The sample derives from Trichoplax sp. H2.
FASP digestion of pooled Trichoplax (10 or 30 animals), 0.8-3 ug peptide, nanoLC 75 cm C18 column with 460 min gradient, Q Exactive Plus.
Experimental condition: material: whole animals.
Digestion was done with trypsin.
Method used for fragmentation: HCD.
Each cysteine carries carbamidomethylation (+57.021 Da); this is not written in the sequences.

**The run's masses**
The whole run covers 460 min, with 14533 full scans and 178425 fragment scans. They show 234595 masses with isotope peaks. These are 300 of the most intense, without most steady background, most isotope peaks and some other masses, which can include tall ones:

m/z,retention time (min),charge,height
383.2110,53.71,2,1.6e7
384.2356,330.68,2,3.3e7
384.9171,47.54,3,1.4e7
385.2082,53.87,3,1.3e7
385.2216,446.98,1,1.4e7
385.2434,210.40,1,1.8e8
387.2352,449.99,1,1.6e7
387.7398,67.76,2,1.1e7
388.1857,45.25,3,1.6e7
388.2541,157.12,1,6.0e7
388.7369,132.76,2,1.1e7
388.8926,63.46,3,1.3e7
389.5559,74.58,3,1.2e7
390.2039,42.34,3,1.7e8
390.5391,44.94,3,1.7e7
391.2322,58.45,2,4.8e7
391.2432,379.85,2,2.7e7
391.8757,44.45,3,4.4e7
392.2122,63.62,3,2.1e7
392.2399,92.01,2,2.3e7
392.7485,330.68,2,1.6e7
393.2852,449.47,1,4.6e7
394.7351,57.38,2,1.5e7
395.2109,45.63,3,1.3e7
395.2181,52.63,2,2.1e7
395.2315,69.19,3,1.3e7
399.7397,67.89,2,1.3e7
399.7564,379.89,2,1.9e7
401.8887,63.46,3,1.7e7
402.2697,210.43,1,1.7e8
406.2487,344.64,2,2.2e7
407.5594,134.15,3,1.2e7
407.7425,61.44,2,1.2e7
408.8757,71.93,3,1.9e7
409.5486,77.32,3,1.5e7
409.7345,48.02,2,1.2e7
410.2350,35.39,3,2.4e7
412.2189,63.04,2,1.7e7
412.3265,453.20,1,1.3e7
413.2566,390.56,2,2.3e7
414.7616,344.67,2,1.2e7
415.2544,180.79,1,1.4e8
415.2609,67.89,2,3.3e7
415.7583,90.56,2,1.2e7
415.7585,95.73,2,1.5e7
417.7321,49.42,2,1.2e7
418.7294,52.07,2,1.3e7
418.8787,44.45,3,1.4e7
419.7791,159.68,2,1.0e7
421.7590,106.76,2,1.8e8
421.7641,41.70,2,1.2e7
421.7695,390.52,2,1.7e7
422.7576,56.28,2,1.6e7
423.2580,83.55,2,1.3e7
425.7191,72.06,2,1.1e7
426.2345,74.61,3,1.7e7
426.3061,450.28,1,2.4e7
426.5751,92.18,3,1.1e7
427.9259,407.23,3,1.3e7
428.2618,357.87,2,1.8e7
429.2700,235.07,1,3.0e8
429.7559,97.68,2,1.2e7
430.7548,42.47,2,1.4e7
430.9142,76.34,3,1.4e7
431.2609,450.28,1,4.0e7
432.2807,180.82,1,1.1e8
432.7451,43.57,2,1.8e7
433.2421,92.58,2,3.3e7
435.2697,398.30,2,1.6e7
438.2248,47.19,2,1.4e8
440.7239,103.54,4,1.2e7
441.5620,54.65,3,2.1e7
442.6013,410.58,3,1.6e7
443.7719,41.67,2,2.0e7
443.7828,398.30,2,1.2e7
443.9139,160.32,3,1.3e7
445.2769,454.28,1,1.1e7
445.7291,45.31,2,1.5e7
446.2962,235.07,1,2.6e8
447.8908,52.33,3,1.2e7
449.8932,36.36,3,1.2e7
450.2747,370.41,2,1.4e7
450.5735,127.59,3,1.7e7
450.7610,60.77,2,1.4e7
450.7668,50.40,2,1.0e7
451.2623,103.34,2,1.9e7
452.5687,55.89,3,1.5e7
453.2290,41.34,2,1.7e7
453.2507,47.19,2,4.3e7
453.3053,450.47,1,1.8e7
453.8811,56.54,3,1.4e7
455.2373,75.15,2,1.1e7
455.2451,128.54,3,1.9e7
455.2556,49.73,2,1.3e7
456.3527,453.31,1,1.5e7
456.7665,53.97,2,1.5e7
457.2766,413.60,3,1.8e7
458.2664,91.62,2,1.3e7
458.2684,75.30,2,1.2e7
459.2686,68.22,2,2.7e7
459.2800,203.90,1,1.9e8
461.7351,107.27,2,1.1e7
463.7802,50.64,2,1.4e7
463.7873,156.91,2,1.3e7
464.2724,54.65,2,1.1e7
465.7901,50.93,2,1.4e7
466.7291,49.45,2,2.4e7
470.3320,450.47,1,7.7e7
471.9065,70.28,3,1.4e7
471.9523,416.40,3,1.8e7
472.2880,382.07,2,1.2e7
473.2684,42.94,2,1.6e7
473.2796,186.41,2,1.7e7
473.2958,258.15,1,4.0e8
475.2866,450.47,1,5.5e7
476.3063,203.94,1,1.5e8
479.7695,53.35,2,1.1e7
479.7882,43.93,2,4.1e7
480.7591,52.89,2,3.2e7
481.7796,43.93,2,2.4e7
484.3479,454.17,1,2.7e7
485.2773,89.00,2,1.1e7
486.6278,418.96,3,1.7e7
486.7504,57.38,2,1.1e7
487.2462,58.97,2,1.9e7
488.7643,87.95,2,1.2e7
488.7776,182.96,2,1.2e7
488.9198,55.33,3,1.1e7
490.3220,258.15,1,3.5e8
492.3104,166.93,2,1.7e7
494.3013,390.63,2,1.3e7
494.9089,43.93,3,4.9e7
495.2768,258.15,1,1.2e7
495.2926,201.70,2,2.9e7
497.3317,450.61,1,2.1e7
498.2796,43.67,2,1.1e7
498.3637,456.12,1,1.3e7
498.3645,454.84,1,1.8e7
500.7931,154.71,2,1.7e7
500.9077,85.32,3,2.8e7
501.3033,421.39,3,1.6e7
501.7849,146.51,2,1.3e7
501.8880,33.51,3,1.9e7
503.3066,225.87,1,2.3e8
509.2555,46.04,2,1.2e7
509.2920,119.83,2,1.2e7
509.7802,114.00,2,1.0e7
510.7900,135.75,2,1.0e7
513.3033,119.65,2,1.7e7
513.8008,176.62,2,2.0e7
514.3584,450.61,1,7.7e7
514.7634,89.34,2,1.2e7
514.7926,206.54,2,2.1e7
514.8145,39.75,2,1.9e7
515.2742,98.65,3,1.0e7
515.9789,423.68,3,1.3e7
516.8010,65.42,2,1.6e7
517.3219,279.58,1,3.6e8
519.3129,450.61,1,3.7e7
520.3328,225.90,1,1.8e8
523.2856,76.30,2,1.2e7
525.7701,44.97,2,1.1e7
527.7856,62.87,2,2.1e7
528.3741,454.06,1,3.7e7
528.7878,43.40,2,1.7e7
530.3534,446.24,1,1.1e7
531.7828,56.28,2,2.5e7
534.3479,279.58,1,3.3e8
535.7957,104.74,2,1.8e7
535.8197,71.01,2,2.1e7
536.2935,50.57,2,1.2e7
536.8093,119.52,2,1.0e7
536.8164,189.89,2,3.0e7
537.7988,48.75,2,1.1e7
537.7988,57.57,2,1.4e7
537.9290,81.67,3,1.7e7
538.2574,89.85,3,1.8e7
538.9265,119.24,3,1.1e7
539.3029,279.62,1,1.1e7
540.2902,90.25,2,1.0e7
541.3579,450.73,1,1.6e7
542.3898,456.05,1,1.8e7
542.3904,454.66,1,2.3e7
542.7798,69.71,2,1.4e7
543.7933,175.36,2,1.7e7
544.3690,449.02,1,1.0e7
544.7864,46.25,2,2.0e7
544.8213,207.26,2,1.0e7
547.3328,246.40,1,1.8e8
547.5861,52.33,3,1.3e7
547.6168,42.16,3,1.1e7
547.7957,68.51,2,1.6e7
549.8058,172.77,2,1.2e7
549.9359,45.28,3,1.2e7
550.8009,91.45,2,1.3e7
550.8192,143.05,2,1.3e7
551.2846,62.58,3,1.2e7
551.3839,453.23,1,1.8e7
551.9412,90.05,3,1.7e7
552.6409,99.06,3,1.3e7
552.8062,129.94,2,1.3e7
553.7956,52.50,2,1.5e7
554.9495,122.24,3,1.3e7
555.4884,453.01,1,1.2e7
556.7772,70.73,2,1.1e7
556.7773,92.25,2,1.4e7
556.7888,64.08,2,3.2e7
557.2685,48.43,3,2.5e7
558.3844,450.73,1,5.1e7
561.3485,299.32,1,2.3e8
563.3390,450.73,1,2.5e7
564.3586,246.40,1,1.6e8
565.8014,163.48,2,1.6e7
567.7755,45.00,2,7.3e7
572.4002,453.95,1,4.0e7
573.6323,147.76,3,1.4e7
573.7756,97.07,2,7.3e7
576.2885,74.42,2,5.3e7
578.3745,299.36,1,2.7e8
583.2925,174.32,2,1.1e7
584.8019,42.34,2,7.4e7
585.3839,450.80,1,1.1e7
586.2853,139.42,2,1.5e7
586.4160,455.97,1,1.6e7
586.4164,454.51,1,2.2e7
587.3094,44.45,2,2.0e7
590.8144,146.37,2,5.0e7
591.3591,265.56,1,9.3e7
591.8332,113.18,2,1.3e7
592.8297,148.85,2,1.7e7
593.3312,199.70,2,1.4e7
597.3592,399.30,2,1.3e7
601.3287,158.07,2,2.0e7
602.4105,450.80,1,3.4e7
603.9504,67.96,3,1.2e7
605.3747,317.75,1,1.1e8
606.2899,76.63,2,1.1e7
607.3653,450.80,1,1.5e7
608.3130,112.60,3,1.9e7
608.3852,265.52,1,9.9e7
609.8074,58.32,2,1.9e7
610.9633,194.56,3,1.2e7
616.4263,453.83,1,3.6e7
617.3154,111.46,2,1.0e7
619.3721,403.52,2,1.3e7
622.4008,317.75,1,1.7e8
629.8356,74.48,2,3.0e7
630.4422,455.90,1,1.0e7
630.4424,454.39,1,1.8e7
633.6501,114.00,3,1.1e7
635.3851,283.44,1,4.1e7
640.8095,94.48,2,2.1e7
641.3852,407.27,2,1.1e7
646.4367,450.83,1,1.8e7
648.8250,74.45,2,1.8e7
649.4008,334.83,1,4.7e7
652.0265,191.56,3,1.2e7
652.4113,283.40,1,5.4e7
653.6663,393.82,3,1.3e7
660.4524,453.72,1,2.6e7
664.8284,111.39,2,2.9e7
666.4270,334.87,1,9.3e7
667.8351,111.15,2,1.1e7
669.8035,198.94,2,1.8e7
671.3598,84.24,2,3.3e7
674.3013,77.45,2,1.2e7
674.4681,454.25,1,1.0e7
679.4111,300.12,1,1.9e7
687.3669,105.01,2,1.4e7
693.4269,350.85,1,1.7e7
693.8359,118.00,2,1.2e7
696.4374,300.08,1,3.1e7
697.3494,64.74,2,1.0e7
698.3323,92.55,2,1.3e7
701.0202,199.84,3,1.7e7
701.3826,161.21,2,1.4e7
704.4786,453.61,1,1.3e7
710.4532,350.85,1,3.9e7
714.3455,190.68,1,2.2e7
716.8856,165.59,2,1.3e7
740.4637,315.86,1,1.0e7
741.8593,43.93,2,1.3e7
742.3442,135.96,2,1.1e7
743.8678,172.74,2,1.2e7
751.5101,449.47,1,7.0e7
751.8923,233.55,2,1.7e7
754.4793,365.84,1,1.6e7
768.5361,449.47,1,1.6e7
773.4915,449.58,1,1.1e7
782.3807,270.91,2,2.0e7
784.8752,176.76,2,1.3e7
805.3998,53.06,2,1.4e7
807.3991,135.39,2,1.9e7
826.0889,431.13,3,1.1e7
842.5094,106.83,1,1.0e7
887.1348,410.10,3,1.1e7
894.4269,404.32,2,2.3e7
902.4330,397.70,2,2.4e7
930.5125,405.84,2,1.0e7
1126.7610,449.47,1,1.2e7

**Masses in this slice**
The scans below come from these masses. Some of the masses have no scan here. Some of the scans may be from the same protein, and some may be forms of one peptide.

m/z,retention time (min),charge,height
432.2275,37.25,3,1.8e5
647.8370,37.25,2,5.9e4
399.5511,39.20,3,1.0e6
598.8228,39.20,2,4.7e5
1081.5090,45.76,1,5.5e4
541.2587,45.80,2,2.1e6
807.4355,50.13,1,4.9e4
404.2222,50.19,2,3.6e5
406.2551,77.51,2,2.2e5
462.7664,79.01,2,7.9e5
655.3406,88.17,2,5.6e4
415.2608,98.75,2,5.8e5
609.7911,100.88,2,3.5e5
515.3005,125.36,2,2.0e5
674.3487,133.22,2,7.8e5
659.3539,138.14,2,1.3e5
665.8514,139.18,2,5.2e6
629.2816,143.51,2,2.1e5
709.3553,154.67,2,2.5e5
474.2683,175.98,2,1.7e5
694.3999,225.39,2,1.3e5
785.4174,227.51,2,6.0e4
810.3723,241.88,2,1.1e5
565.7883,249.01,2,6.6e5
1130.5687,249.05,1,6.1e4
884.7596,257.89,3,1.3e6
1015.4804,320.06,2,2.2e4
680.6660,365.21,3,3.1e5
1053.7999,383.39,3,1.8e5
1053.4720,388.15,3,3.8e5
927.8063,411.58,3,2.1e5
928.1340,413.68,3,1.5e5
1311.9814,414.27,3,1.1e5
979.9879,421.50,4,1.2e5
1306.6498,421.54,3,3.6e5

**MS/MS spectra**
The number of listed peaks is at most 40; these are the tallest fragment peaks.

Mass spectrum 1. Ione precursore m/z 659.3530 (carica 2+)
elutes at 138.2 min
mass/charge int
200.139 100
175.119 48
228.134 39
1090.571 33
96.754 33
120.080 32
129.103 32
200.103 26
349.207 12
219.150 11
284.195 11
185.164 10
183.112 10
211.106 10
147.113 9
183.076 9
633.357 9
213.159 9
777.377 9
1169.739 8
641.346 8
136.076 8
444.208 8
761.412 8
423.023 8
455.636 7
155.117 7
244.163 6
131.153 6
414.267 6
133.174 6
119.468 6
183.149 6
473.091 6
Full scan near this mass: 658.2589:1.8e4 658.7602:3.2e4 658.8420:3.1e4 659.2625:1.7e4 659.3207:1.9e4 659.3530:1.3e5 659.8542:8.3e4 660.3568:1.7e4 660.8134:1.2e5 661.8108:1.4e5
Peaks accounted for: {"200.139": "a2", "228.134": "b2", "1090.571": "y10", "129.103": "y1-H2O", "349.207": "y3", "211.106": "b2-NH3", "147.113": "y1", "633.357": "y6", "444.208": "b4", "761.412": "y7"}
Putative peptide: NLDTLQNAVTTK [99%]
Source protein: Cellular tumor antigen p53 (TRIADDRAFT_64021, B3RZS6, Trichoplax adhaerens)

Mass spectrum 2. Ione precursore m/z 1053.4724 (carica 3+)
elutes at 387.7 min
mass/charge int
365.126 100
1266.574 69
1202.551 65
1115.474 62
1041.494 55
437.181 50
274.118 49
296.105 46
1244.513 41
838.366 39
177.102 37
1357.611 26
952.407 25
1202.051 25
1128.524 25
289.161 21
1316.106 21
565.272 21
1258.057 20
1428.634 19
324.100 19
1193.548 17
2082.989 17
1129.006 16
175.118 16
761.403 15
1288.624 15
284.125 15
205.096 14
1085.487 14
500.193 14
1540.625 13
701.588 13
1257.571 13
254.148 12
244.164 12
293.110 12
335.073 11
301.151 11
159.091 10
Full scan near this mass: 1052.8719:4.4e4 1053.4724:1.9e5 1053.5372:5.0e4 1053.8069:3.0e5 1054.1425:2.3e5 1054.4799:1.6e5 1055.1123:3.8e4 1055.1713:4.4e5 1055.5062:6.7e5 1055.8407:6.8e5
Peaks accounted for: {"365.126": "b3", "1266.574": "y22++", "1202.551": "y21++ 13C", "1115.474": "y9", "1041.494": "y18++", "296.105": "internal CY-CO", "1244.513": "y10", "838.366": "y7", "177.102": "a2", "952.407": "y8", "1202.051": "y21++", "1128.524": "y20++", "289.161": "y2", "1316.106": "y23++", "565.272": "y4", "1258.057": "y22-NH3++", "1428.634": "y12", "324.100": "internal CY", "1193.548": "y21-NH3++", "175.118": "y1", "284.125": "internal PEG", "205.096": "b2", "1257.571": "y22-H2O++", "293.110": "internal EY"}
Putative peptide: GFCYVEFSSPEGLKEALEYNGSEFENR [99%]
Source protein: Eukaryotic translation initiation factor 4H (TRIADDRAFT_51503, B3RJK9, Trichoplax adhaerens)

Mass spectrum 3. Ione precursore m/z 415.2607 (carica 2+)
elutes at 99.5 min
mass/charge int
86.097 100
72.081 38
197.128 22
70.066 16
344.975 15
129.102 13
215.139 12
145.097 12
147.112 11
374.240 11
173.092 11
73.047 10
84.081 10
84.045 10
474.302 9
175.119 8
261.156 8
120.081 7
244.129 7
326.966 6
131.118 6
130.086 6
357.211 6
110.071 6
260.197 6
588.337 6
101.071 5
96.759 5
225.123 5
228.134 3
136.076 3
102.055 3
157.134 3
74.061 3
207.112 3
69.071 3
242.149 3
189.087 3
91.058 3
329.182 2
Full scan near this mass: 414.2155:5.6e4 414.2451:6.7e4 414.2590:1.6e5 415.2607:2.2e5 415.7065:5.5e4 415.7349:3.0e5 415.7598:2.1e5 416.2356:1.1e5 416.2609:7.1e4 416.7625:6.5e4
Peaks accounted for: {"86.097": "imm(L/I)", "129.102": "y1-H2O", "147.112": "y1", "374.240": "y3", "84.081": "imm(K-NH3)", "84.045": "imm(Q-NH3)", "130.086": "y1-NH3", "357.211": "y3-NH3", "260.197": "y2", "101.071": "imm(Q)", "225.123": "b2-NH3", "74.061": "imm(T)", "242.149": "b2", "329.182": "internal TIN"}
Putative peptide: IQTINLK [30%]

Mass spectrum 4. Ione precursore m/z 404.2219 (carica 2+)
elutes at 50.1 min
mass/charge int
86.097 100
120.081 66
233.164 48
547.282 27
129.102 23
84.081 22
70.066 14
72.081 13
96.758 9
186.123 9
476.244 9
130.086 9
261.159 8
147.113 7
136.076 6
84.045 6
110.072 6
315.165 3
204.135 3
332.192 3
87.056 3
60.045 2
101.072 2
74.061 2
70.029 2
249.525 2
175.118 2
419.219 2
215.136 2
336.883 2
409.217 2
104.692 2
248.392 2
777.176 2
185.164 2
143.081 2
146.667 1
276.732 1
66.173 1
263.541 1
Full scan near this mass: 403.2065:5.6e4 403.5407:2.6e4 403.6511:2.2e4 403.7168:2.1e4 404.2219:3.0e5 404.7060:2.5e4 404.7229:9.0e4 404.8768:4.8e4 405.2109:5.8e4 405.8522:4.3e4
Peaks accounted for: {"86.097": "imm(L/I)", "120.081": "imm(F)", "233.164": "a2", "547.282": "y6", "129.102": "y1-H2O", "84.081": "imm(K-NH3)", "186.123": "y2-H2O", "476.244": "b5", "130.086": "y1-NH3", "261.159": "b2", "147.113": "y1", "84.045": "imm(Q-NH3)", "315.165": "y3-NH3", "204.135": "y2", "332.192": "b3", "60.045": "imm(S)", "101.072": "imm(Q)", "419.219": "y4"}
Putative peptide: LFAGSQGK [99%]
Source protein: U2A'/phosphoprotein 32 family A C-terminal domain-containing protein (TRIADDRAFT_28604, B3S3U5, Trichoplax adhaerens)

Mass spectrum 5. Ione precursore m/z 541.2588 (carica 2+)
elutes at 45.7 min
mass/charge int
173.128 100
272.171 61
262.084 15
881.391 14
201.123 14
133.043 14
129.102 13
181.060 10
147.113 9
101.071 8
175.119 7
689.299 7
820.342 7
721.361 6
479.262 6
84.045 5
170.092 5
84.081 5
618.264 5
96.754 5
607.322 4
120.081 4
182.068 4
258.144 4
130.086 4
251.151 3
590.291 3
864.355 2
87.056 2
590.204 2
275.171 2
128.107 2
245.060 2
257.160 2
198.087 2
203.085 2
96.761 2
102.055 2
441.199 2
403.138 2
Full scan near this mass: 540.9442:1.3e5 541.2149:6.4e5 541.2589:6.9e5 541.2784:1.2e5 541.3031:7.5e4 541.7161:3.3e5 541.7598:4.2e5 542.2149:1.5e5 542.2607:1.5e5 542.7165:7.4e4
Peaks accounted for: {"173.128": "a2", "881.391": "y7", "201.123": "b2", "133.043": "imm(C(cam))", "129.102": "y1-H2O", "147.113": "y1", "101.071": "imm(Q)", "721.361": "y6", "479.262": "y4", "84.045": "imm(Q-NH3)", "84.081": "imm(K-NH3)", "607.322": "y5", "120.081": "imm(F)", "258.144": "y2-NH3", "130.086": "y1-NH3", "590.291": "y5-NH3", "864.355": "y7-NH3", "87.056": "imm(N)", "275.171": "y2", "257.160": "y2-H2O", "441.199": "y7++", "403.138": "internal CNQ"}
Putative peptide: TVCNQGFQK [99%]
Source protein: L-dopachrome isomerase (TRIADDRAFT_53604, B3RPN6, Trichoplax adhaerens)

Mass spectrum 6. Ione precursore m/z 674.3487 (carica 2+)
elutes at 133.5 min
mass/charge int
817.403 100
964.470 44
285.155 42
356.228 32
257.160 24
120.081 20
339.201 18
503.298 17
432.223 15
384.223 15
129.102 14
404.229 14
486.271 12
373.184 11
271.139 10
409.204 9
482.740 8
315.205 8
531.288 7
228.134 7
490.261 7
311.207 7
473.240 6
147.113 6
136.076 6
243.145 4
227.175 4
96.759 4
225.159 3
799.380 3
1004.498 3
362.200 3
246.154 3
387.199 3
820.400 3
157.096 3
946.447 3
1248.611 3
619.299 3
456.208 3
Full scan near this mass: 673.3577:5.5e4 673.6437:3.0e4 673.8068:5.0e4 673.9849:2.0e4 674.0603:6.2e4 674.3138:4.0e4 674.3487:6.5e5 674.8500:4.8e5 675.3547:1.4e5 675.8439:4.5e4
Peaks accounted for: {"817.403": "y7", "964.470": "y8", "285.155": "internal GGGL", "356.228": "a5", "120.081": "imm(F)", "503.298": "a6", "384.223": "b5", "129.102": "a2", "271.139": "b4", "409.204": "y7++", "482.740": "y8++", "531.288": "b6", "228.134": "internal GGL", "490.261": "y4", "473.240": "y4-NH3", "147.113": "y1", "243.145": "a4", "799.380": "y7-H2O", "362.200": "y3", "157.096": "b2", "946.447": "y8-H2O", "1248.611": "y12", "619.299": "y5", "456.208": "internal PTEQ"}
Putative peptide: VGGGLFPTEQQSK [99%]
Source protein: Calcium load-activated calcium channel (TRIADDRAFT_20690, B3RNF0, Trichoplax adhaerens)

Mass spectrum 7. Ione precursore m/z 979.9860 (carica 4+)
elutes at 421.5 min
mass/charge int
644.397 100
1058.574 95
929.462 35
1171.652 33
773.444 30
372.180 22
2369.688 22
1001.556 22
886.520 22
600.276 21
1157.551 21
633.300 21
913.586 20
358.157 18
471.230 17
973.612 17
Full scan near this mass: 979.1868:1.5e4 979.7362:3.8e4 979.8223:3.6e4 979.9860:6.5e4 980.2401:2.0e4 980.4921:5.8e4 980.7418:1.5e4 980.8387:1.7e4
Peaks accounted for: {"644.397": "y6", "1058.574": "y10", "929.462": "b9", "1171.652": "y11", "773.444": "y7", "1001.556": "y9", "886.520": "y8", "1157.551": "b11", "471.230": "internal PMLE"}
Putative peptide: IGSNLEDSLPMLEELILTCNNMQELGDIEPLSTVK via the M+1 peak [45%]; alternatively IGSNLEDSLPMLEELILTCNN(deam)MQELGDIEPLSTVK [5%]; alternatively IGSNLEDSLPMLEELILTCN(deam)NMQELGDIEPLSTVK [5%]
The 1 Da shift has two readings: isotope or deamidation.
Source protein: U2A'/phosphoprotein 32 family A C-terminal domain-containing protein (TRIADDRAFT_28604, B3S3U5, Trichoplax adhaerens), if the peptide is right

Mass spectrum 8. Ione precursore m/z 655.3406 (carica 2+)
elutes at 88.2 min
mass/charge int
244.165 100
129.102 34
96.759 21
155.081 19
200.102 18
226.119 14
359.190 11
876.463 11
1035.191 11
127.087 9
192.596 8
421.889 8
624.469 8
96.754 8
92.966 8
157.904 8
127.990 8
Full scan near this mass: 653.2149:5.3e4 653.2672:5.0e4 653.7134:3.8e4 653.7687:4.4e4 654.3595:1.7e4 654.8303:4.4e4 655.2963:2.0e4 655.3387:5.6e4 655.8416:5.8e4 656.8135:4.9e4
Peaks accounted for: {"244.165": "y2", "129.102": "y1-H2O", "155.081": "b2", "226.119": "b3", "359.190": "y3", "127.087": "a2"}
Putative peptide: GPAEQQVQIDPK [90%]
Source protein: Cleavage/polyadenylation specificity factor A subunit C-terminal domain-containing protein (TRIADDRAFT_59883, B3S6P9, Trichoplax adhaerens)

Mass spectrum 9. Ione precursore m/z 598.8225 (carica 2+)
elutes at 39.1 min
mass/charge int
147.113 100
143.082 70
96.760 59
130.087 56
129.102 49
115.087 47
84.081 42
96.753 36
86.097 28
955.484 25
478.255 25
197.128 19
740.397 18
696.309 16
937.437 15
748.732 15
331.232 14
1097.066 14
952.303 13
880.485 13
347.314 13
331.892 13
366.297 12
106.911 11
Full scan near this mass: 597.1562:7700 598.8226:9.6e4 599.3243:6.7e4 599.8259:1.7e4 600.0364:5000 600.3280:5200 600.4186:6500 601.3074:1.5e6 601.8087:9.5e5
Peaks accounted for: {"147.113": "y1", "143.082": "b2", "130.087": "y1-NH3", "129.102": "y1-H2O", "115.087": "a2", "84.081": "imm(K-NH3)", "86.097": "imm(L/I)", "955.484": "y9", "478.255": "y9++", "740.397": "y7", "937.437": "b10", "331.232": "y3"}
Putative peptide: AAVTNSHANAIK [99%]
Source protein: U2A'/phosphoprotein 32 family A C-terminal domain-containing protein (TRIADDRAFT_28604, B3S3U5, Trichoplax adhaerens)

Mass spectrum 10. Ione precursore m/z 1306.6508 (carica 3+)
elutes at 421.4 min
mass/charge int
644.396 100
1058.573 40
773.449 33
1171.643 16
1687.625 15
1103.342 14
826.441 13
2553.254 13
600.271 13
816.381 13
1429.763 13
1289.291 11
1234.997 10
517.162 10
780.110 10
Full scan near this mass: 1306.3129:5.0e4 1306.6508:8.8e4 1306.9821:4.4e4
Peaks accounted for: {"644.396": "y6", "1058.573": "y10", "773.449": "y7", "1171.643": "y11", "600.271": "internal PMLEE", "816.381": "b8"}
Putative peptide: IGSNLEDSLPMLEELILTCNNMQELGDIEPLSTVK via the M+2 peak [55%]
Source protein: U2A'/phosphoprotein 32 family A C-terminal domain-containing protein (TRIADDRAFT_28604, B3S3U5, Trichoplax adhaerens), if the peptide is right

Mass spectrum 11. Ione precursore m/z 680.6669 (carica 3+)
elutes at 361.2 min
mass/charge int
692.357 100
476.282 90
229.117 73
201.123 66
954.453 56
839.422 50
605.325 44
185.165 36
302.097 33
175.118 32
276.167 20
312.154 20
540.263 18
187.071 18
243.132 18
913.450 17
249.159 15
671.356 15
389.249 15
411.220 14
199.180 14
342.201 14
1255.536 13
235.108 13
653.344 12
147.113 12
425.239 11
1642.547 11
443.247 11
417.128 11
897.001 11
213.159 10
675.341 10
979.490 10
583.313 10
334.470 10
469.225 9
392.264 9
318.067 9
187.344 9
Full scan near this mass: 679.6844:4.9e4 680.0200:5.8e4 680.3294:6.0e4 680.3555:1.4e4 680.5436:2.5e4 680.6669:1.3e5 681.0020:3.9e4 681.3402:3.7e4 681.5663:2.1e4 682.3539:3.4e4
Peaks accounted for: nothing assigned
Putative peptide: unassigned

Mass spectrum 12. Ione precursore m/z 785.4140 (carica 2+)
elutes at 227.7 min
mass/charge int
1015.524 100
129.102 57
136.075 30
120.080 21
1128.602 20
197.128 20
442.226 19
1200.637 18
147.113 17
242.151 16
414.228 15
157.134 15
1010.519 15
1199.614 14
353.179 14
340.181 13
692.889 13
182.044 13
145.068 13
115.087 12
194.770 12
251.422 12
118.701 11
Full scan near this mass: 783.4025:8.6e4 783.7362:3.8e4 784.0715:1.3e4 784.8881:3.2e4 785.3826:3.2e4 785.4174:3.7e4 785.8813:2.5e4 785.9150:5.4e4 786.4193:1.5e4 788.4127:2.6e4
Peaks accounted for: {"1015.524": "y9", "1128.602": "y10", "442.226": "b5", "242.151": "b3", "1199.614": "y11", "353.179": "b4-H2O"}
Putative peptide: GLAEALPNSNDLLSR [85%]
Source protein: RRM domain-containing protein (TRIADDRAFT_54007, B3RQV0, Trichoplax adhaerens)

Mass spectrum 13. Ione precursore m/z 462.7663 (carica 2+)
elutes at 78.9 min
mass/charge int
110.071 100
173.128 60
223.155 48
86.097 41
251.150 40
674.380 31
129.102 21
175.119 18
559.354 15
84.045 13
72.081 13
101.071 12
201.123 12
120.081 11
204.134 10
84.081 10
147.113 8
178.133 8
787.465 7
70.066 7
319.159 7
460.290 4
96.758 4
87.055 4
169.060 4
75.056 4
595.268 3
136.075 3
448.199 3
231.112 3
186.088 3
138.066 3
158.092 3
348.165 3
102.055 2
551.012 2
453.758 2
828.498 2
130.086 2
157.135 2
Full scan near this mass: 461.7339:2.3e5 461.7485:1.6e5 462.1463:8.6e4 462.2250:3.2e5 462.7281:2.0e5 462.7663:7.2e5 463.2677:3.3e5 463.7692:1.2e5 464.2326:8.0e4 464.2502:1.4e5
Peaks accounted for: {"110.071": "imm(H)", "223.155": "a2", "86.097": "imm(L/I)", "251.150": "b2", "674.380": "y6", "175.119": "y1", "559.354": "y5", "72.081": "imm(V)", "787.465": "y7", "460.290": "y4", "158.092": "y1-NH3", "348.165": "b3-H2O", "453.758": "precursor-H2O++"}
Putative peptide: HLDVVSVR [90%]
Source protein: Eukaryotic translation initiation factor 4H (TRIADDRAFT_51503, B3RJK9, Trichoplax adhaerens)

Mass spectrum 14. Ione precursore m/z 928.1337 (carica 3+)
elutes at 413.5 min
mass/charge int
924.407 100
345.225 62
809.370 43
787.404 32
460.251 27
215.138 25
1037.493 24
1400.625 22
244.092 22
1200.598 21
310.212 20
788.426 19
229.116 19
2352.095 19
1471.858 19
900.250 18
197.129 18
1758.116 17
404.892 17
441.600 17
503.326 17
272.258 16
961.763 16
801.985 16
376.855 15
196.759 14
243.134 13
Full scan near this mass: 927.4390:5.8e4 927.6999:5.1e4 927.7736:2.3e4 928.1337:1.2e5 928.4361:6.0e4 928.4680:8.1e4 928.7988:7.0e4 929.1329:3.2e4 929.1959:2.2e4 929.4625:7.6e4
Peaks accounted for: {"924.407": "y8", "345.225": "y3", "809.370": "y7", "460.251": "y4", "215.138": "b2", "1037.493": "y9", "1400.625": "y12", "244.092": "internal EN", "310.212": "b3-H2O", "197.129": "b2-H2O", "243.134": "internal LE"}
Putative peptide: ITILENLGATLDQFDTIDFSDN(deam)GIR [90%]
Source protein: U2A'/phosphoprotein 32 family A C-terminal domain-containing protein (TRIADDRAFT_28604, B3S3U5, Trichoplax adhaerens)

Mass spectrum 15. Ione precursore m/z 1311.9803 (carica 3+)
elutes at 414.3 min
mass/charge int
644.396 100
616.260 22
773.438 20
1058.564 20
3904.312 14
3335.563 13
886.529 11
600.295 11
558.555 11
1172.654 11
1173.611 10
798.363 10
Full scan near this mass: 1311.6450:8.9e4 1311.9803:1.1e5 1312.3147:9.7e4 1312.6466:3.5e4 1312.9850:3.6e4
Peaks accounted for: {"644.396": "y6", "773.438": "y7", "1058.564": "y10", "886.529": "y8", "798.363": "b8-H2O"}
Putative peptide: IGSNLEDSLPMLEELILTCNNM(ox)QELGDIEPLSTVK via the M+2 peak [30%]; alternatively IGSNLEDSLPM(ox)LEELILTCNNMQELGDIEPLSTVK via the M+2 peak [30%]
Positional isomers that this scan does not fully resolve.
Source protein: U2A'/phosphoprotein 32 family A C-terminal domain-containing protein (TRIADDRAFT_28604, B3S3U5, Trichoplax adhaerens), if the peptide is right

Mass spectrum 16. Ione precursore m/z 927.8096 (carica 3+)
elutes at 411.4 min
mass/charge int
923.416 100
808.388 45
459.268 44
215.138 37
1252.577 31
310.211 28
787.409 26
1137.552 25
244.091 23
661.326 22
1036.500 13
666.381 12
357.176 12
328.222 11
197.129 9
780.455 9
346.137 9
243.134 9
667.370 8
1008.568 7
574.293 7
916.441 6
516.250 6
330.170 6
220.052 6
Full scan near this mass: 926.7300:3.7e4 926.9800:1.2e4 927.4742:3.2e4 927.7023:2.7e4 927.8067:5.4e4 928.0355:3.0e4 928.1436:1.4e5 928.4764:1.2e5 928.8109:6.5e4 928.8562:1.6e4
Relative to scan 14, the neutral mass is about 0.97 Da lighter. The peaks in common include scan 14's b2. Moved by the same mass: that scan's y4 to 459.268, y7 to 808.388, y8 to 923.416, y9 to 1036.500.
Peaks accounted for: {"923.416": "y8", "808.388": "y7", "459.268": "y4", "215.138": "b2", "1252.577": "y11", "310.211": "b3-H2O", "1137.552": "y10", "244.091": "internal EN", "661.326": "y6", "1036.500": "y9", "666.381": "b6-H2O", "357.176": "internal LEN", "328.222": "b3", "197.129": "b2-H2O", "780.455": "b7-NH3", "243.134": "internal LE", "667.370": "b6-NH3", "1008.568": "b10-H2O", "574.293": "y5"}
Putative peptide: ITILENLGATLDQFDTIDFSDNGIR [90%]
Source protein: U2A'/phosphoprotein 32 family A C-terminal domain-containing protein (TRIADDRAFT_28604, B3S3U5, Trichoplax adhaerens)

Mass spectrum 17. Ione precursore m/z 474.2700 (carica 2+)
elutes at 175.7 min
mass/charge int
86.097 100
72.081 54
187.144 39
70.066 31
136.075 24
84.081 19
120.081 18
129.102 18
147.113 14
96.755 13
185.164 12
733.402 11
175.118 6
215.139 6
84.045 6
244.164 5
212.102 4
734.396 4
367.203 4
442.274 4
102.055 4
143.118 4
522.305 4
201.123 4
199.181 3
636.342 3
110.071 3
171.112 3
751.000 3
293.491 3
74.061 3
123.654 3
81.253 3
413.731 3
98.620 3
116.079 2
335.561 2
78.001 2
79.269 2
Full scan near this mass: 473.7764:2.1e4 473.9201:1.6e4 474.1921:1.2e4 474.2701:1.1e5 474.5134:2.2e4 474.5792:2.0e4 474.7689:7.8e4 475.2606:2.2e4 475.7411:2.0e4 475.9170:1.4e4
Peaks accounted for: {"86.097": "imm(L/I)", "187.144": "a2", "70.066": "imm(P)", "120.081": "imm(F)", "733.402": "y6", "175.118": "y1", "215.139": "b2", "212.102": "internal PN", "367.203": "y6++", "522.305": "y4", "201.123": "internal IS", "636.342": "y5", "74.061": "a1"}
Putative peptide: TLPNISFR [90%]
Source protein: OBG-type G domain-containing protein (TRIADDRAFT_38057, B3S4A9, Trichoplax adhaerens)

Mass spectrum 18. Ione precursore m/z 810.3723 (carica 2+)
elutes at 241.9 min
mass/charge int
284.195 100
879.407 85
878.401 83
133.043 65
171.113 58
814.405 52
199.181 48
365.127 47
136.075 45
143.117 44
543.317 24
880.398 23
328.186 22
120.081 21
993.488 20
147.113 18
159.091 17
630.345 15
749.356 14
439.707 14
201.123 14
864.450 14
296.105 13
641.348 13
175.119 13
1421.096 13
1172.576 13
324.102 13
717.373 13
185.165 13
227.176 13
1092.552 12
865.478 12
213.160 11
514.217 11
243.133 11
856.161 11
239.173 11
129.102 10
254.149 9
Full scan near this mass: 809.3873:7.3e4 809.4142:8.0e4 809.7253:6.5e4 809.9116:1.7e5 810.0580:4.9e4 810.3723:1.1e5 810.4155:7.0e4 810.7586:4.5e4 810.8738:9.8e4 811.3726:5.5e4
Peaks accounted for: {"133.043": "imm(C(cam))", "365.127": "b3", "136.075": "imm(Y)", "543.317": "y5", "120.081": "imm(F)", "993.488": "y9", "147.113": "y1", "630.345": "y6", "864.450": "y8", "717.373": "y7", "1092.552": "y10", "129.102": "y1-H2O"}
Putative peptide: GFCYVEFSSPEGLK [99%]
Source protein: Eukaryotic translation initiation factor 4H (TRIADDRAFT_51503, B3RJK9, Trichoplax adhaerens)

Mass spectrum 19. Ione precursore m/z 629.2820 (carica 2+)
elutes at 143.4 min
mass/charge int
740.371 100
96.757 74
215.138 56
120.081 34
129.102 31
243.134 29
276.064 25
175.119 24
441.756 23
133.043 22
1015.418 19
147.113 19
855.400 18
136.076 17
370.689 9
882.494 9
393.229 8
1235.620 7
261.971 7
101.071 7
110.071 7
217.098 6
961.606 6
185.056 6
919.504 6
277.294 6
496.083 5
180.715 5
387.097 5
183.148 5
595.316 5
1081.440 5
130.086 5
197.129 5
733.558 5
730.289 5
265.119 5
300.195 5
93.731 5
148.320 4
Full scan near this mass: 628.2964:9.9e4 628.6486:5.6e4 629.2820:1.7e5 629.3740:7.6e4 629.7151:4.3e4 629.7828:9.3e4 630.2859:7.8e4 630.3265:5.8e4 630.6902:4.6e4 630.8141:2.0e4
Peaks accounted for: {"740.371": "y6", "215.138": "a2", "120.081": "imm(F)", "243.134": "b2", "276.064": "internal CD", "175.119": "y1", "133.043": "imm(C(cam))", "1015.418": "y8", "855.400": "y7", "136.076": "imm(Y)", "370.689": "y6++", "393.229": "y3"}
Putative peptide: LECDPSYAFR [99%]
Source protein: Phosphatidate cytidylyltransferase (TRIADDRAFT_50693, B3S4Q5, Trichoplax adhaerens)

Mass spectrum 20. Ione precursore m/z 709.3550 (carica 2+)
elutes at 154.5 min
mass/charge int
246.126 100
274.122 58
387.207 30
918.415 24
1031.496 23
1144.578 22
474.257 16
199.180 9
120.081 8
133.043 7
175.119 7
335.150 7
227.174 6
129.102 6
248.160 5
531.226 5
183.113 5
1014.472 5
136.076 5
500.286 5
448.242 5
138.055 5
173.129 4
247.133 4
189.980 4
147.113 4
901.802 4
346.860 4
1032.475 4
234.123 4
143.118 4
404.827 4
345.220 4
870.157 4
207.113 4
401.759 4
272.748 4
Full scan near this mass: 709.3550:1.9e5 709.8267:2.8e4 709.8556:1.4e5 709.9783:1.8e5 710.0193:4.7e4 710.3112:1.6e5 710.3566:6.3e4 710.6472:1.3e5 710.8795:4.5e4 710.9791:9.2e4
Peaks accounted for: {"246.126": "a2", "274.122": "b2", "387.207": "b3", "918.415": "y7", "1031.496": "y8", "1144.578": "y9", "199.180": "internal IL-CO", "133.043": "a1", "175.119": "y1", "335.150": "y2", "227.174": "internal IL", "1014.472": "y8-NH3", "500.286": "b4", "448.242": "y3"}
Putative peptide: CILLNNNQLCR [99%]
Source protein: U2A'/phosphoprotein 32 family A C-terminal domain-containing protein (TRIADDRAFT_28604, B3S3U5, Trichoplax adhaerens)

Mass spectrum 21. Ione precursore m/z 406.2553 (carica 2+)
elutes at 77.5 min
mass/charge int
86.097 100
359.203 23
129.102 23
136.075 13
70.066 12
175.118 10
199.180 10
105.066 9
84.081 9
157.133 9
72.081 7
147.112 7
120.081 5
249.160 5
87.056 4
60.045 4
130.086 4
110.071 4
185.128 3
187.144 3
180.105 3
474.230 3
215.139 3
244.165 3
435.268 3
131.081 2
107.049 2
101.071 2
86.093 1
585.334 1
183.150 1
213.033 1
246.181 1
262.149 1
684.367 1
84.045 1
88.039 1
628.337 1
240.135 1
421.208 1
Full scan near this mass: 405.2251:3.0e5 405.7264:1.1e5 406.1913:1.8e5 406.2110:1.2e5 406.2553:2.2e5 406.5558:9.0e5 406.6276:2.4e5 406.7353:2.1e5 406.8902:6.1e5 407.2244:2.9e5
Peaks accounted for: {"86.097": "imm(L/I)", "129.102": "y1-H2O", "70.066": "imm(P)", "199.180": "a2", "84.081": "imm(K-NH3)", "72.081": "imm(V)", "147.112": "y1", "87.056": "imm(N)", "130.086": "y1-NH3", "244.165": "y2", "101.071": "imm(Q)", "585.334": "y5", "84.045": "imm(Q-NH3)"}
Putative peptide: LLQVNPK [85%]
Source protein: Protein kinase domain-containing protein (TRIADDRAFT_60371, B3S815, Trichoplax adhaerens)

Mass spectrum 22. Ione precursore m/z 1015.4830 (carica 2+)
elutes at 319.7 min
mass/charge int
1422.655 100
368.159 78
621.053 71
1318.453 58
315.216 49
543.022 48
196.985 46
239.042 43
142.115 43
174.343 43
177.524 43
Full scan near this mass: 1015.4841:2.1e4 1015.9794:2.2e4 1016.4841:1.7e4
Peaks accounted for: nothing assigned
Putative peptide: not identified

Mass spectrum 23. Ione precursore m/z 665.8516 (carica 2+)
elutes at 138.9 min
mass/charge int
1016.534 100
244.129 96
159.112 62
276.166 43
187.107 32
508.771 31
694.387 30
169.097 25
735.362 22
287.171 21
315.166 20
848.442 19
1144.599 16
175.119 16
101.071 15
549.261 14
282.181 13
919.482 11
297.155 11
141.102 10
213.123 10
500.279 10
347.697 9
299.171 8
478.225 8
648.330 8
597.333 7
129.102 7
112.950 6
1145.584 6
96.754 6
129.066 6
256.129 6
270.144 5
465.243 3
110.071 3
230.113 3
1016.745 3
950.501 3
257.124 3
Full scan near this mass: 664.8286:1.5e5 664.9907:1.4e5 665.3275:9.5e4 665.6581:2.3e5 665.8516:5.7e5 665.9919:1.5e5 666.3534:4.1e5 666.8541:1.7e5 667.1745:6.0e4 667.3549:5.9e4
Peaks accounted for: {"1016.534": "y10", "244.129": "b3", "159.112": "a2", "276.166": "y2", "187.107": "b2", "508.771": "y10++", "169.097": "b2-H2O", "735.362": "y7", "287.171": "a4", "315.166": "b4", "848.442": "y8", "1144.599": "y12", "175.119": "y1", "101.071": "internal GA-CO", "549.261": "y5", "282.181": "internal PAL", "919.482": "y9", "297.155": "b4-H2O", "478.225": "y4", "648.330": "y6", "129.066": "internal GA", "465.243": "b6-H2O"}
Putative peptide: SVGAPALSVASDTR [99%]
Source protein: Eukaryotic translation initiation factor 4H (TRIADDRAFT_51503, B3RJK9, Trichoplax adhaerens)

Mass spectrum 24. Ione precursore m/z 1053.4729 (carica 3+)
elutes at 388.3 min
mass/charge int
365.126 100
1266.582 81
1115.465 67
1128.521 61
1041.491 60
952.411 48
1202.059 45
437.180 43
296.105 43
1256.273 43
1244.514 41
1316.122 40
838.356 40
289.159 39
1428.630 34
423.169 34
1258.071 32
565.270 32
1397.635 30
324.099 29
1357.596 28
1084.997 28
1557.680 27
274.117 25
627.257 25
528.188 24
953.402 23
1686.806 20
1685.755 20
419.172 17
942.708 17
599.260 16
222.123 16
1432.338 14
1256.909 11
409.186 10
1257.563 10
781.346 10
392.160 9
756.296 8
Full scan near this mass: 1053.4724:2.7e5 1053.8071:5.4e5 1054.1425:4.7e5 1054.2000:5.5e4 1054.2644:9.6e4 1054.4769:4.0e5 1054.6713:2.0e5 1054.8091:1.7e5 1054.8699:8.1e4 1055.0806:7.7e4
Same precursor as scan 2. Shared peaks include scan 2's y9, y10, y12, y18++, y20++, y21++, y22++ and y23++.
Peaks accounted for: {"365.126": "b3", "1266.582": "y22++", "1115.465": "y9", "1128.521": "y20++", "1041.491": "y18++", "952.411": "y8", "1202.059": "y21++", "296.105": "internal CY-CO", "1244.514": "y10", "1316.122": "y23++", "838.356": "y7", "289.159": "y2", "1428.630": "y12", "423.169": "internal CYV", "1258.071": "y22-NH3++", "565.270": "y4", "1397.635": "y24++", "324.099": "internal CY", "1357.596": "y11", "1084.997": "y19++", "1557.680": "y13", "627.257": "b5", "528.188": "b4", "1685.755": "y14", "599.260": "a5", "1257.563": "y22-H2O++", "781.346": "y6", "756.296": "b6"}
Putative peptide: GFCYVEFSSPEGLKEALEYNGSEFENR [99%]
Source protein: Eukaryotic translation initiation factor 4H (TRIADDRAFT_51503, B3RJK9, Trichoplax adhaerens)

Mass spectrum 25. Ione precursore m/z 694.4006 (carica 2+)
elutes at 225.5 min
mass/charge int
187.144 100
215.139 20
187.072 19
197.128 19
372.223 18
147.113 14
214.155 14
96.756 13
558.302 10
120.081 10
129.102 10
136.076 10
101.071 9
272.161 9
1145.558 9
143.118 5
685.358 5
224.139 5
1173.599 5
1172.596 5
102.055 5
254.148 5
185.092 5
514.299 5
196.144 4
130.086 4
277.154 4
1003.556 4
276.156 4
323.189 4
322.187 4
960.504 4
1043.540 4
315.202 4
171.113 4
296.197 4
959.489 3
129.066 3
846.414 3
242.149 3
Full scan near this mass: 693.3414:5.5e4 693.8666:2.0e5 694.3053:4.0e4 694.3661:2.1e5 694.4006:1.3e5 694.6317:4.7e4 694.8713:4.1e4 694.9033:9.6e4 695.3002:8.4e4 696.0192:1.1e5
Peaks accounted for: {"147.113": "y1", "129.102": "y1-H2O", "136.076": "imm(Y)", "272.161": "b3", "143.118": "a2", "254.148": "b3-H2O", "514.299": "y5", "130.086": "y1-NH3", "1003.556": "y10", "171.113": "b2"}
Putative peptide: AVTIGLVGYPNVGK [90%]
Source protein: Large subunit GTPase 1 homolog (TRIADDRAFT_57384, B3RZA7, Trichoplax adhaerens)
Likely interfering peptide: TIESDGLLWGPAK, 2+, precursor 693.86. Ions: b2 215.139, y3 315.202, y4 372.223, y5 558.302, y11 1172.596

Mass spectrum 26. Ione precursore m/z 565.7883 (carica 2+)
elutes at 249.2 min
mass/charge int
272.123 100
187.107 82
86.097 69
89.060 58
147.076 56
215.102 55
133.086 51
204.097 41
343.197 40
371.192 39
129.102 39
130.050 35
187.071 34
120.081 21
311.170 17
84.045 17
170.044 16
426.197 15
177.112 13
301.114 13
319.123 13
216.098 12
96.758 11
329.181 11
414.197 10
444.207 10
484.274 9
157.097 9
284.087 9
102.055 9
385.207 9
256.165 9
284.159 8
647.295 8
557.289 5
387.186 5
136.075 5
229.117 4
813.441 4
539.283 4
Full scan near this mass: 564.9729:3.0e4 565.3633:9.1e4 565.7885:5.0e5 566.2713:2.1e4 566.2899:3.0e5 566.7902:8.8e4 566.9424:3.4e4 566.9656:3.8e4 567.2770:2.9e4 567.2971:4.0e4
Peaks accounted for: {"272.123": "b3", "187.107": "a2", "86.097": "imm(L/I)", "147.076": "y1", "215.102": "b2", "204.097": "y2", "343.197": "a4", "371.192": "b4", "129.102": "internal VG-CO", "130.050": "y1-NH3", "187.071": "y2-NH3", "84.045": "imm(Q-NH3)", "301.114": "y3-H2O", "319.123": "y3", "216.098": "internal GGT", "329.181": "internal LGGT", "414.197": "y4-H2O", "484.274": "b5", "157.097": "internal VG", "256.165": "internal VGV", "647.295": "y7", "387.186": "internal GTLD", "229.117": "internal LD"}
Putative peptide: DVGVLGGTLDGQ [99%]
Source protein: L-dopachrome isomerase (TRIADDRAFT_53604, B3RPN6, Trichoplax adhaerens)

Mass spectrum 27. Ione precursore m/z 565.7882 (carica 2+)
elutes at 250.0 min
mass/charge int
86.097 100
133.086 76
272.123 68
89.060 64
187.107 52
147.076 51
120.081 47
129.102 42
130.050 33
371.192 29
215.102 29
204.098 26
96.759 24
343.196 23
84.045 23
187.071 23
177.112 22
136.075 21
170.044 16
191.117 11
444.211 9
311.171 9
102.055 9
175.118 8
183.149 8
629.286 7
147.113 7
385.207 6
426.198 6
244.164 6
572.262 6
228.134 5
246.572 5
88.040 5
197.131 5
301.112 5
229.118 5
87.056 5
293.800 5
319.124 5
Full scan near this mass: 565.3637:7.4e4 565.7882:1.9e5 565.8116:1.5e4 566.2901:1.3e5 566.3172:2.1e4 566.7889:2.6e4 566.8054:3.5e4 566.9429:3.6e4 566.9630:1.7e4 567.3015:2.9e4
Same precursor as scan 26. Recurring here: that scan's b2, b3, b4, y1, y2 and y3.
Peaks accounted for: {"86.097": "imm(L/I)", "272.123": "b3", "187.107": "a2", "147.076": "y1", "130.050": "y1-NH3", "371.192": "b4", "215.102": "b2", "204.098": "y2", "343.196": "a4", "84.045": "imm(Q-NH3)", "187.071": "y2-NH3", "629.286": "y7-H2O", "572.262": "y6-H2O", "228.134": "internal LGG", "88.040": "a1", "301.112": "y3-H2O", "229.118": "internal LD", "319.124": "y3"}
Putative peptide: DVGVLGGTLDGQ [99%]
Source protein: L-dopachrome isomerase (TRIADDRAFT_53604, B3RPN6, Trichoplax adhaerens)

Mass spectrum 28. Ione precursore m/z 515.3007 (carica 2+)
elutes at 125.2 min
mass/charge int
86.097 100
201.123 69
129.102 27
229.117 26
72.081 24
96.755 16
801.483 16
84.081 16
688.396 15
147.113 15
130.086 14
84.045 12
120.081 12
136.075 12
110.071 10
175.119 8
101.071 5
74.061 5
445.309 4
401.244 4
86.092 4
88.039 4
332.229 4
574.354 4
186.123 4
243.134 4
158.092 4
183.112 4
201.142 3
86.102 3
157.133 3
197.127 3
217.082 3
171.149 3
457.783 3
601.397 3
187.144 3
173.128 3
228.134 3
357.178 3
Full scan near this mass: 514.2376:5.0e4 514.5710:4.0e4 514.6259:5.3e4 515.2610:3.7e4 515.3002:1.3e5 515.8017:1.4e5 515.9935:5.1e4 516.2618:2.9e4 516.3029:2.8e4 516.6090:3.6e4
Peaks accounted for: {"86.097": "imm(L/I)", "201.123": "a2", "129.102": "y1-H2O", "229.117": "b2", "801.483": "y7", "84.081": "imm(K-NH3)", "688.396": "y6", "147.113": "y1", "130.086": "y1-NH3", "84.045": "imm(E-H2O)", "445.309": "y4", "401.244": "y7++", "88.039": "a1", "332.229": "y3", "574.354": "y5", "186.123": "internal GK", "243.134": "internal EI", "457.783": "y8++", "228.134": "internal LN", "357.178": "internal LNE"}
Putative peptide: DLLNEIGKK [99%]
Source protein: U2A'/phosphoprotein 32 family A C-terminal domain-containing protein (TRIADDRAFT_28604, B3S3U5, Trichoplax adhaerens)

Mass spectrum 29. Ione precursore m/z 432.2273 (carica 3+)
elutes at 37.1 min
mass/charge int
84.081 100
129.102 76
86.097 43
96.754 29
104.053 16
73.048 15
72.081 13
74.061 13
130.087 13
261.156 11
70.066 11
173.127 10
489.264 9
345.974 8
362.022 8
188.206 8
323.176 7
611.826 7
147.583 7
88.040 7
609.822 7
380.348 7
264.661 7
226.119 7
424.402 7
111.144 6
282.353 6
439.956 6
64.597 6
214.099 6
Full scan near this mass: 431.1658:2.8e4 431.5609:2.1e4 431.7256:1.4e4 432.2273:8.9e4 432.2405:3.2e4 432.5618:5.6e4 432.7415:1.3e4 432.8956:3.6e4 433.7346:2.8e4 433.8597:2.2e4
Peaks accounted for: {"84.081": "imm(K-NH3)", "129.102": "b2++", "86.097": "imm(L/I)", "104.053": "imm(M)", "74.061": "y1++", "130.087": "y1-NH3", "261.156": "y2", "489.264": "y4", "88.040": "imm(D)"}
Putative peptide: KKESMTTDINK [90%]
Source protein: Calcium load-activated calcium channel (TRIADDRAFT_20690, B3RNF0, Trichoplax adhaerens)

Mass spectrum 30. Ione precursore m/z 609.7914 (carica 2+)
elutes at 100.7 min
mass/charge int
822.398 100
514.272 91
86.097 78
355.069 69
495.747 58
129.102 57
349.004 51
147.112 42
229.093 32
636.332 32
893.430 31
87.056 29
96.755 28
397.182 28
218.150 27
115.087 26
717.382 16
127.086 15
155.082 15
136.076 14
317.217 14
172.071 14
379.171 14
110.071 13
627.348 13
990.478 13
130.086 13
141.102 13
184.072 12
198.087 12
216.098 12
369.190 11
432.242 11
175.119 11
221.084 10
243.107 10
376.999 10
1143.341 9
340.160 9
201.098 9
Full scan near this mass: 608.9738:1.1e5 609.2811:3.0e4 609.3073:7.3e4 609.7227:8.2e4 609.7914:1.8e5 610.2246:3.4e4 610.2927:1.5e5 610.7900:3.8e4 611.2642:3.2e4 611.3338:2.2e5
Peaks accounted for: {"822.398": "y8", "495.747": "y10++", "129.102": "y1-H2O", "147.112": "y1", "229.093": "b4", "636.332": "y6", "893.430": "y9", "87.056": "a2", "397.182": "b6", "218.150": "y2", "127.086": "internal GP-CO", "155.082": "internal GP", "317.217": "y3", "172.071": "b3", "379.171": "b6-H2O", "990.478": "y10", "130.086": "y1-NH3", "369.190": "a6", "432.242": "y4", "201.098": "a4"}
Putative peptide: GGGGPAGEGFDVAK [99%]
Source protein: OBG-type G domain-containing protein (TRIADDRAFT_38057, B3S4A9, Trichoplax adhaerens)

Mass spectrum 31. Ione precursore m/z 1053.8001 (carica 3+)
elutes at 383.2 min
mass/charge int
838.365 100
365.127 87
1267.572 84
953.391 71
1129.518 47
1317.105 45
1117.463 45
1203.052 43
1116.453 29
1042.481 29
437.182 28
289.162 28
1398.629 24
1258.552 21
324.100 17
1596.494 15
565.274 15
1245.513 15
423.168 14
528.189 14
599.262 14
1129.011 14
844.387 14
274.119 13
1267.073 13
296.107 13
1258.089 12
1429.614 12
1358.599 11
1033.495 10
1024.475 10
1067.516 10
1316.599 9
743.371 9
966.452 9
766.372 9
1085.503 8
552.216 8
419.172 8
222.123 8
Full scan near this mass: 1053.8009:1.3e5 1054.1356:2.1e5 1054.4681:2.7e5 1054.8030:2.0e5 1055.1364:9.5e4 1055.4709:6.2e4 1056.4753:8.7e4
Against scan 24, this peptide measures about 0.98 Da heavier. The peaks in common include scan 24's b3, b4, y2, y4 and y7. Shifted by that mass: scan 24's y8 to 953.391, y9 to 1116.453, y10 to 1245.513, y11 to 1358.599, y12 to 1429.614.
Peaks accounted for: {"838.365": "y7", "365.127": "b3", "953.391": "y8", "1116.453": "y9", "289.162": "y2", "1258.552": "y22-NH3++", "324.100": "internal CY", "565.274": "y4", "1245.513": "y10", "423.168": "internal CYV", "528.189": "b4", "1129.011": "y20++", "1267.073": "y22++", "296.107": "internal CY-CO", "1258.089": "y22-H2O++", "1429.614": "y12", "1358.599": "y11", "1316.599": "y23++", "1085.503": "y19++"}
Putative peptide: GFCYVEFSSPEGLKEALEYN(deam)GSEFENR [99%]
Source protein: Eukaryotic translation initiation factor 4H (TRIADDRAFT_51503, B3RJK9, Trichoplax adhaerens)

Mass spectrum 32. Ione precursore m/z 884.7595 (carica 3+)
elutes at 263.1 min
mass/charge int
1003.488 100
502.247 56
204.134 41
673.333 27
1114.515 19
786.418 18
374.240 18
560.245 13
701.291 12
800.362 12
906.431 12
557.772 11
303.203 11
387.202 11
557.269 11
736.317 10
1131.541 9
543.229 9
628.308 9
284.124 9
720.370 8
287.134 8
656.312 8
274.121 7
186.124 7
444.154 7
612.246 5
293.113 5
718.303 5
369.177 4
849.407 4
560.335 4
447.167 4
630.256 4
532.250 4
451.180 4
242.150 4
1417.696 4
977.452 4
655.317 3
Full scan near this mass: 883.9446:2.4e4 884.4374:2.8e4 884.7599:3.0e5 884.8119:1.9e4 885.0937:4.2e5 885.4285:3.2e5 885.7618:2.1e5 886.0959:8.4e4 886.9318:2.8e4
Peaks accounted for: nothing assigned
Putative peptide: no reliable match

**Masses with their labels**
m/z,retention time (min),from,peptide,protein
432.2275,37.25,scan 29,KKESMTTDINK,Calcium load-activated calcium channel (B3RNF0)
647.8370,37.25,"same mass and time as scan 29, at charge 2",KKESMTTDINK,Calcium load-activated calcium channel (B3RNF0)
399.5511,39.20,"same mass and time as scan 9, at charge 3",AAVTNSHANAIK,U2A'/phosphoprotein 32 family A C-terminal domain-containing protein (B3S3U5)
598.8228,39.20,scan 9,AAVTNSHANAIK,U2A'/phosphoprotein 32 family A C-terminal domain-containing protein (B3S3U5)
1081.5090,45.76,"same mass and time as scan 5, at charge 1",TVCNQGFQK,L-dopachrome isomerase (B3RPN6)
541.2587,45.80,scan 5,TVCNQGFQK,L-dopachrome isomerase (B3RPN6)
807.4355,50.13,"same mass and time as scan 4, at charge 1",LFAGSQGK,U2A'/phosphoprotein 32 family A C-terminal domain-containing protein (B3S3U5)
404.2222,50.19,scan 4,LFAGSQGK,U2A'/phosphoprotein 32 family A C-terminal domain-containing protein (B3S3U5)
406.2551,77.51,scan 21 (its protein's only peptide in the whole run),LLQVNPK,Protein kinase domain-containing protein (B3S815) (rests on one peptide)
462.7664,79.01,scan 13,HLDVVSVR,Eukaryotic translation initiation factor 4H (B3RJK9)
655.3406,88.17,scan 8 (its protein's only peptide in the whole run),GPAEQQVQIDPK,Cleavage/polyadenylation specificity factor A subunit C-terminal domain-containing protein (B3S6P9) (rests on one peptide)
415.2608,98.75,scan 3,IQTINLK (only a guess),-
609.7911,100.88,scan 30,GGGGPAGEGFDVAK,OBG-type G domain-containing protein (B3S4A9)
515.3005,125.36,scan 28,DLLNEIGKK,U2A'/phosphoprotein 32 family A C-terminal domain-containing protein (B3S3U5)
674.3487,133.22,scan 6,VGGGLFPTEQQSK,Calcium load-activated calcium channel (B3RNF0)
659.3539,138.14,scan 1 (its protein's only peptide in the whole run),NLDTLQNAVTTK,Cellular tumor antigen p53 (B3RZS6) (rests on one peptide)
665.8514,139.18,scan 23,SVGAPALSVASDTR,Eukaryotic translation initiation factor 4H (B3RJK9)
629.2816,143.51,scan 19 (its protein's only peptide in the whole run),LECDPSYAFR,Phosphatidate cytidylyltransferase (B3S4Q5) (rests on one peptide)
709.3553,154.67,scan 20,CILLNNNQLCR,U2A'/phosphoprotein 32 family A C-terminal domain-containing protein (B3S3U5)
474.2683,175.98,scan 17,TLPNISFR,OBG-type G domain-containing protein (B3S4A9)
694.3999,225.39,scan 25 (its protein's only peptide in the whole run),AVTIGLVGYPNVGK,Large subunit GTPase 1 homolog (B3RZA7) (rests on one peptide)
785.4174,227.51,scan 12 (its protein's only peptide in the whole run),GLAEALPNSNDLLSR,RRM domain-containing protein (B3RQV0) (rests on one peptide)
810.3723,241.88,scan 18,GFCYVEFSSPEGLK,Eukaryotic translation initiation factor 4H (B3RJK9)
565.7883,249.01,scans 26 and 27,DVGVLGGTLDGQ,L-dopachrome isomerase (B3RPN6)
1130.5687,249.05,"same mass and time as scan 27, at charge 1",DVGVLGGTLDGQ,L-dopachrome isomerase (B3RPN6)
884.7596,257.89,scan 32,unknown,-
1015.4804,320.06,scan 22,unknown,-
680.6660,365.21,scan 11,unknown,-
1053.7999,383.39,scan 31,GFCYVEFSSPEGLKEALEYN(deam)GSEFENR,Eukaryotic translation initiation factor 4H (B3RJK9)
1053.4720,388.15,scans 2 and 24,GFCYVEFSSPEGLKEALEYNGSEFENR,Eukaryotic translation initiation factor 4H (B3RJK9)
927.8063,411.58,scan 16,ITILENLGATLDQFDTIDFSDNGIR,U2A'/phosphoprotein 32 family A C-terminal domain-containing protein (B3S3U5)
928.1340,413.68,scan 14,ITILENLGATLDQFDTIDFSDN(deam)GIR,U2A'/phosphoprotein 32 family A C-terminal domain-containing protein (B3S3U5)
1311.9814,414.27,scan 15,IGSNLEDSLPMLEELILTCNNM(ox)QELGDIEPLSTVK via the M+2 peak (only a guess),"U2A'/phosphoprotein 32 family A C-terminal domain-containing protein (B3S3U5), if the peptide is right"
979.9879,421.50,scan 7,IGSNLEDSLPMLEELILTCNNMQELGDIEPLSTVK via the M+1 peak (only a guess),"U2A'/phosphoprotein 32 family A C-terminal domain-containing protein (B3S3U5), if the peptide is right"
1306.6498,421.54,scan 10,IGSNLEDSLPMLEELILTCNNMQELGDIEPLSTVK via the M+2 peak (uncertain),"U2A'/phosphoprotein 32 family A C-terminal domain-containing protein (B3S3U5), if the peptide is right"

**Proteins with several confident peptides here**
- Scans 2, 13, 18, 23, 24 and 31: 4 peptides of Eukaryotic translation initiation factor 4H (TRIADDRAFT_51503, B3RJK9, Trichoplax adhaerens). These scans cover residues 55-62, 74-100 and 207-220 of its 240 residues.
- Scans 4, 9, 14, 16, 20 and 28: 5 peptides of U2A'/phosphoprotein 32 family A C-terminal domain-containing protein (TRIADDRAFT_28604, B3S3U5, Trichoplax adhaerens). These scans cover residues 31-55, 68-78, 161-177 and 192-203 of its 251 residues. Scans 7, 10 and 15 may belong here too.
- Scans 5, 26 and 27: 2 peptides of L-dopachrome isomerase (TRIADDRAFT_53604, B3RPN6, Trichoplax adhaerens). These scans cover residues 13-21 and 106-117 of its 117 residues.
- Scans 6 and 29: 2 peptides of Calcium load-activated calcium channel (TRIADDRAFT_20690, B3RNF0, Trichoplax adhaerens). These scans cover residues 50-60 and 172-184 of its 184 residues.
- Scans 17 and 30: 2 peptides of OBG-type G domain-containing protein (TRIADDRAFT_38057, B3S4A9, Trichoplax adhaerens). These scans cover residues 46-59 and 173-180 of its 365 residues.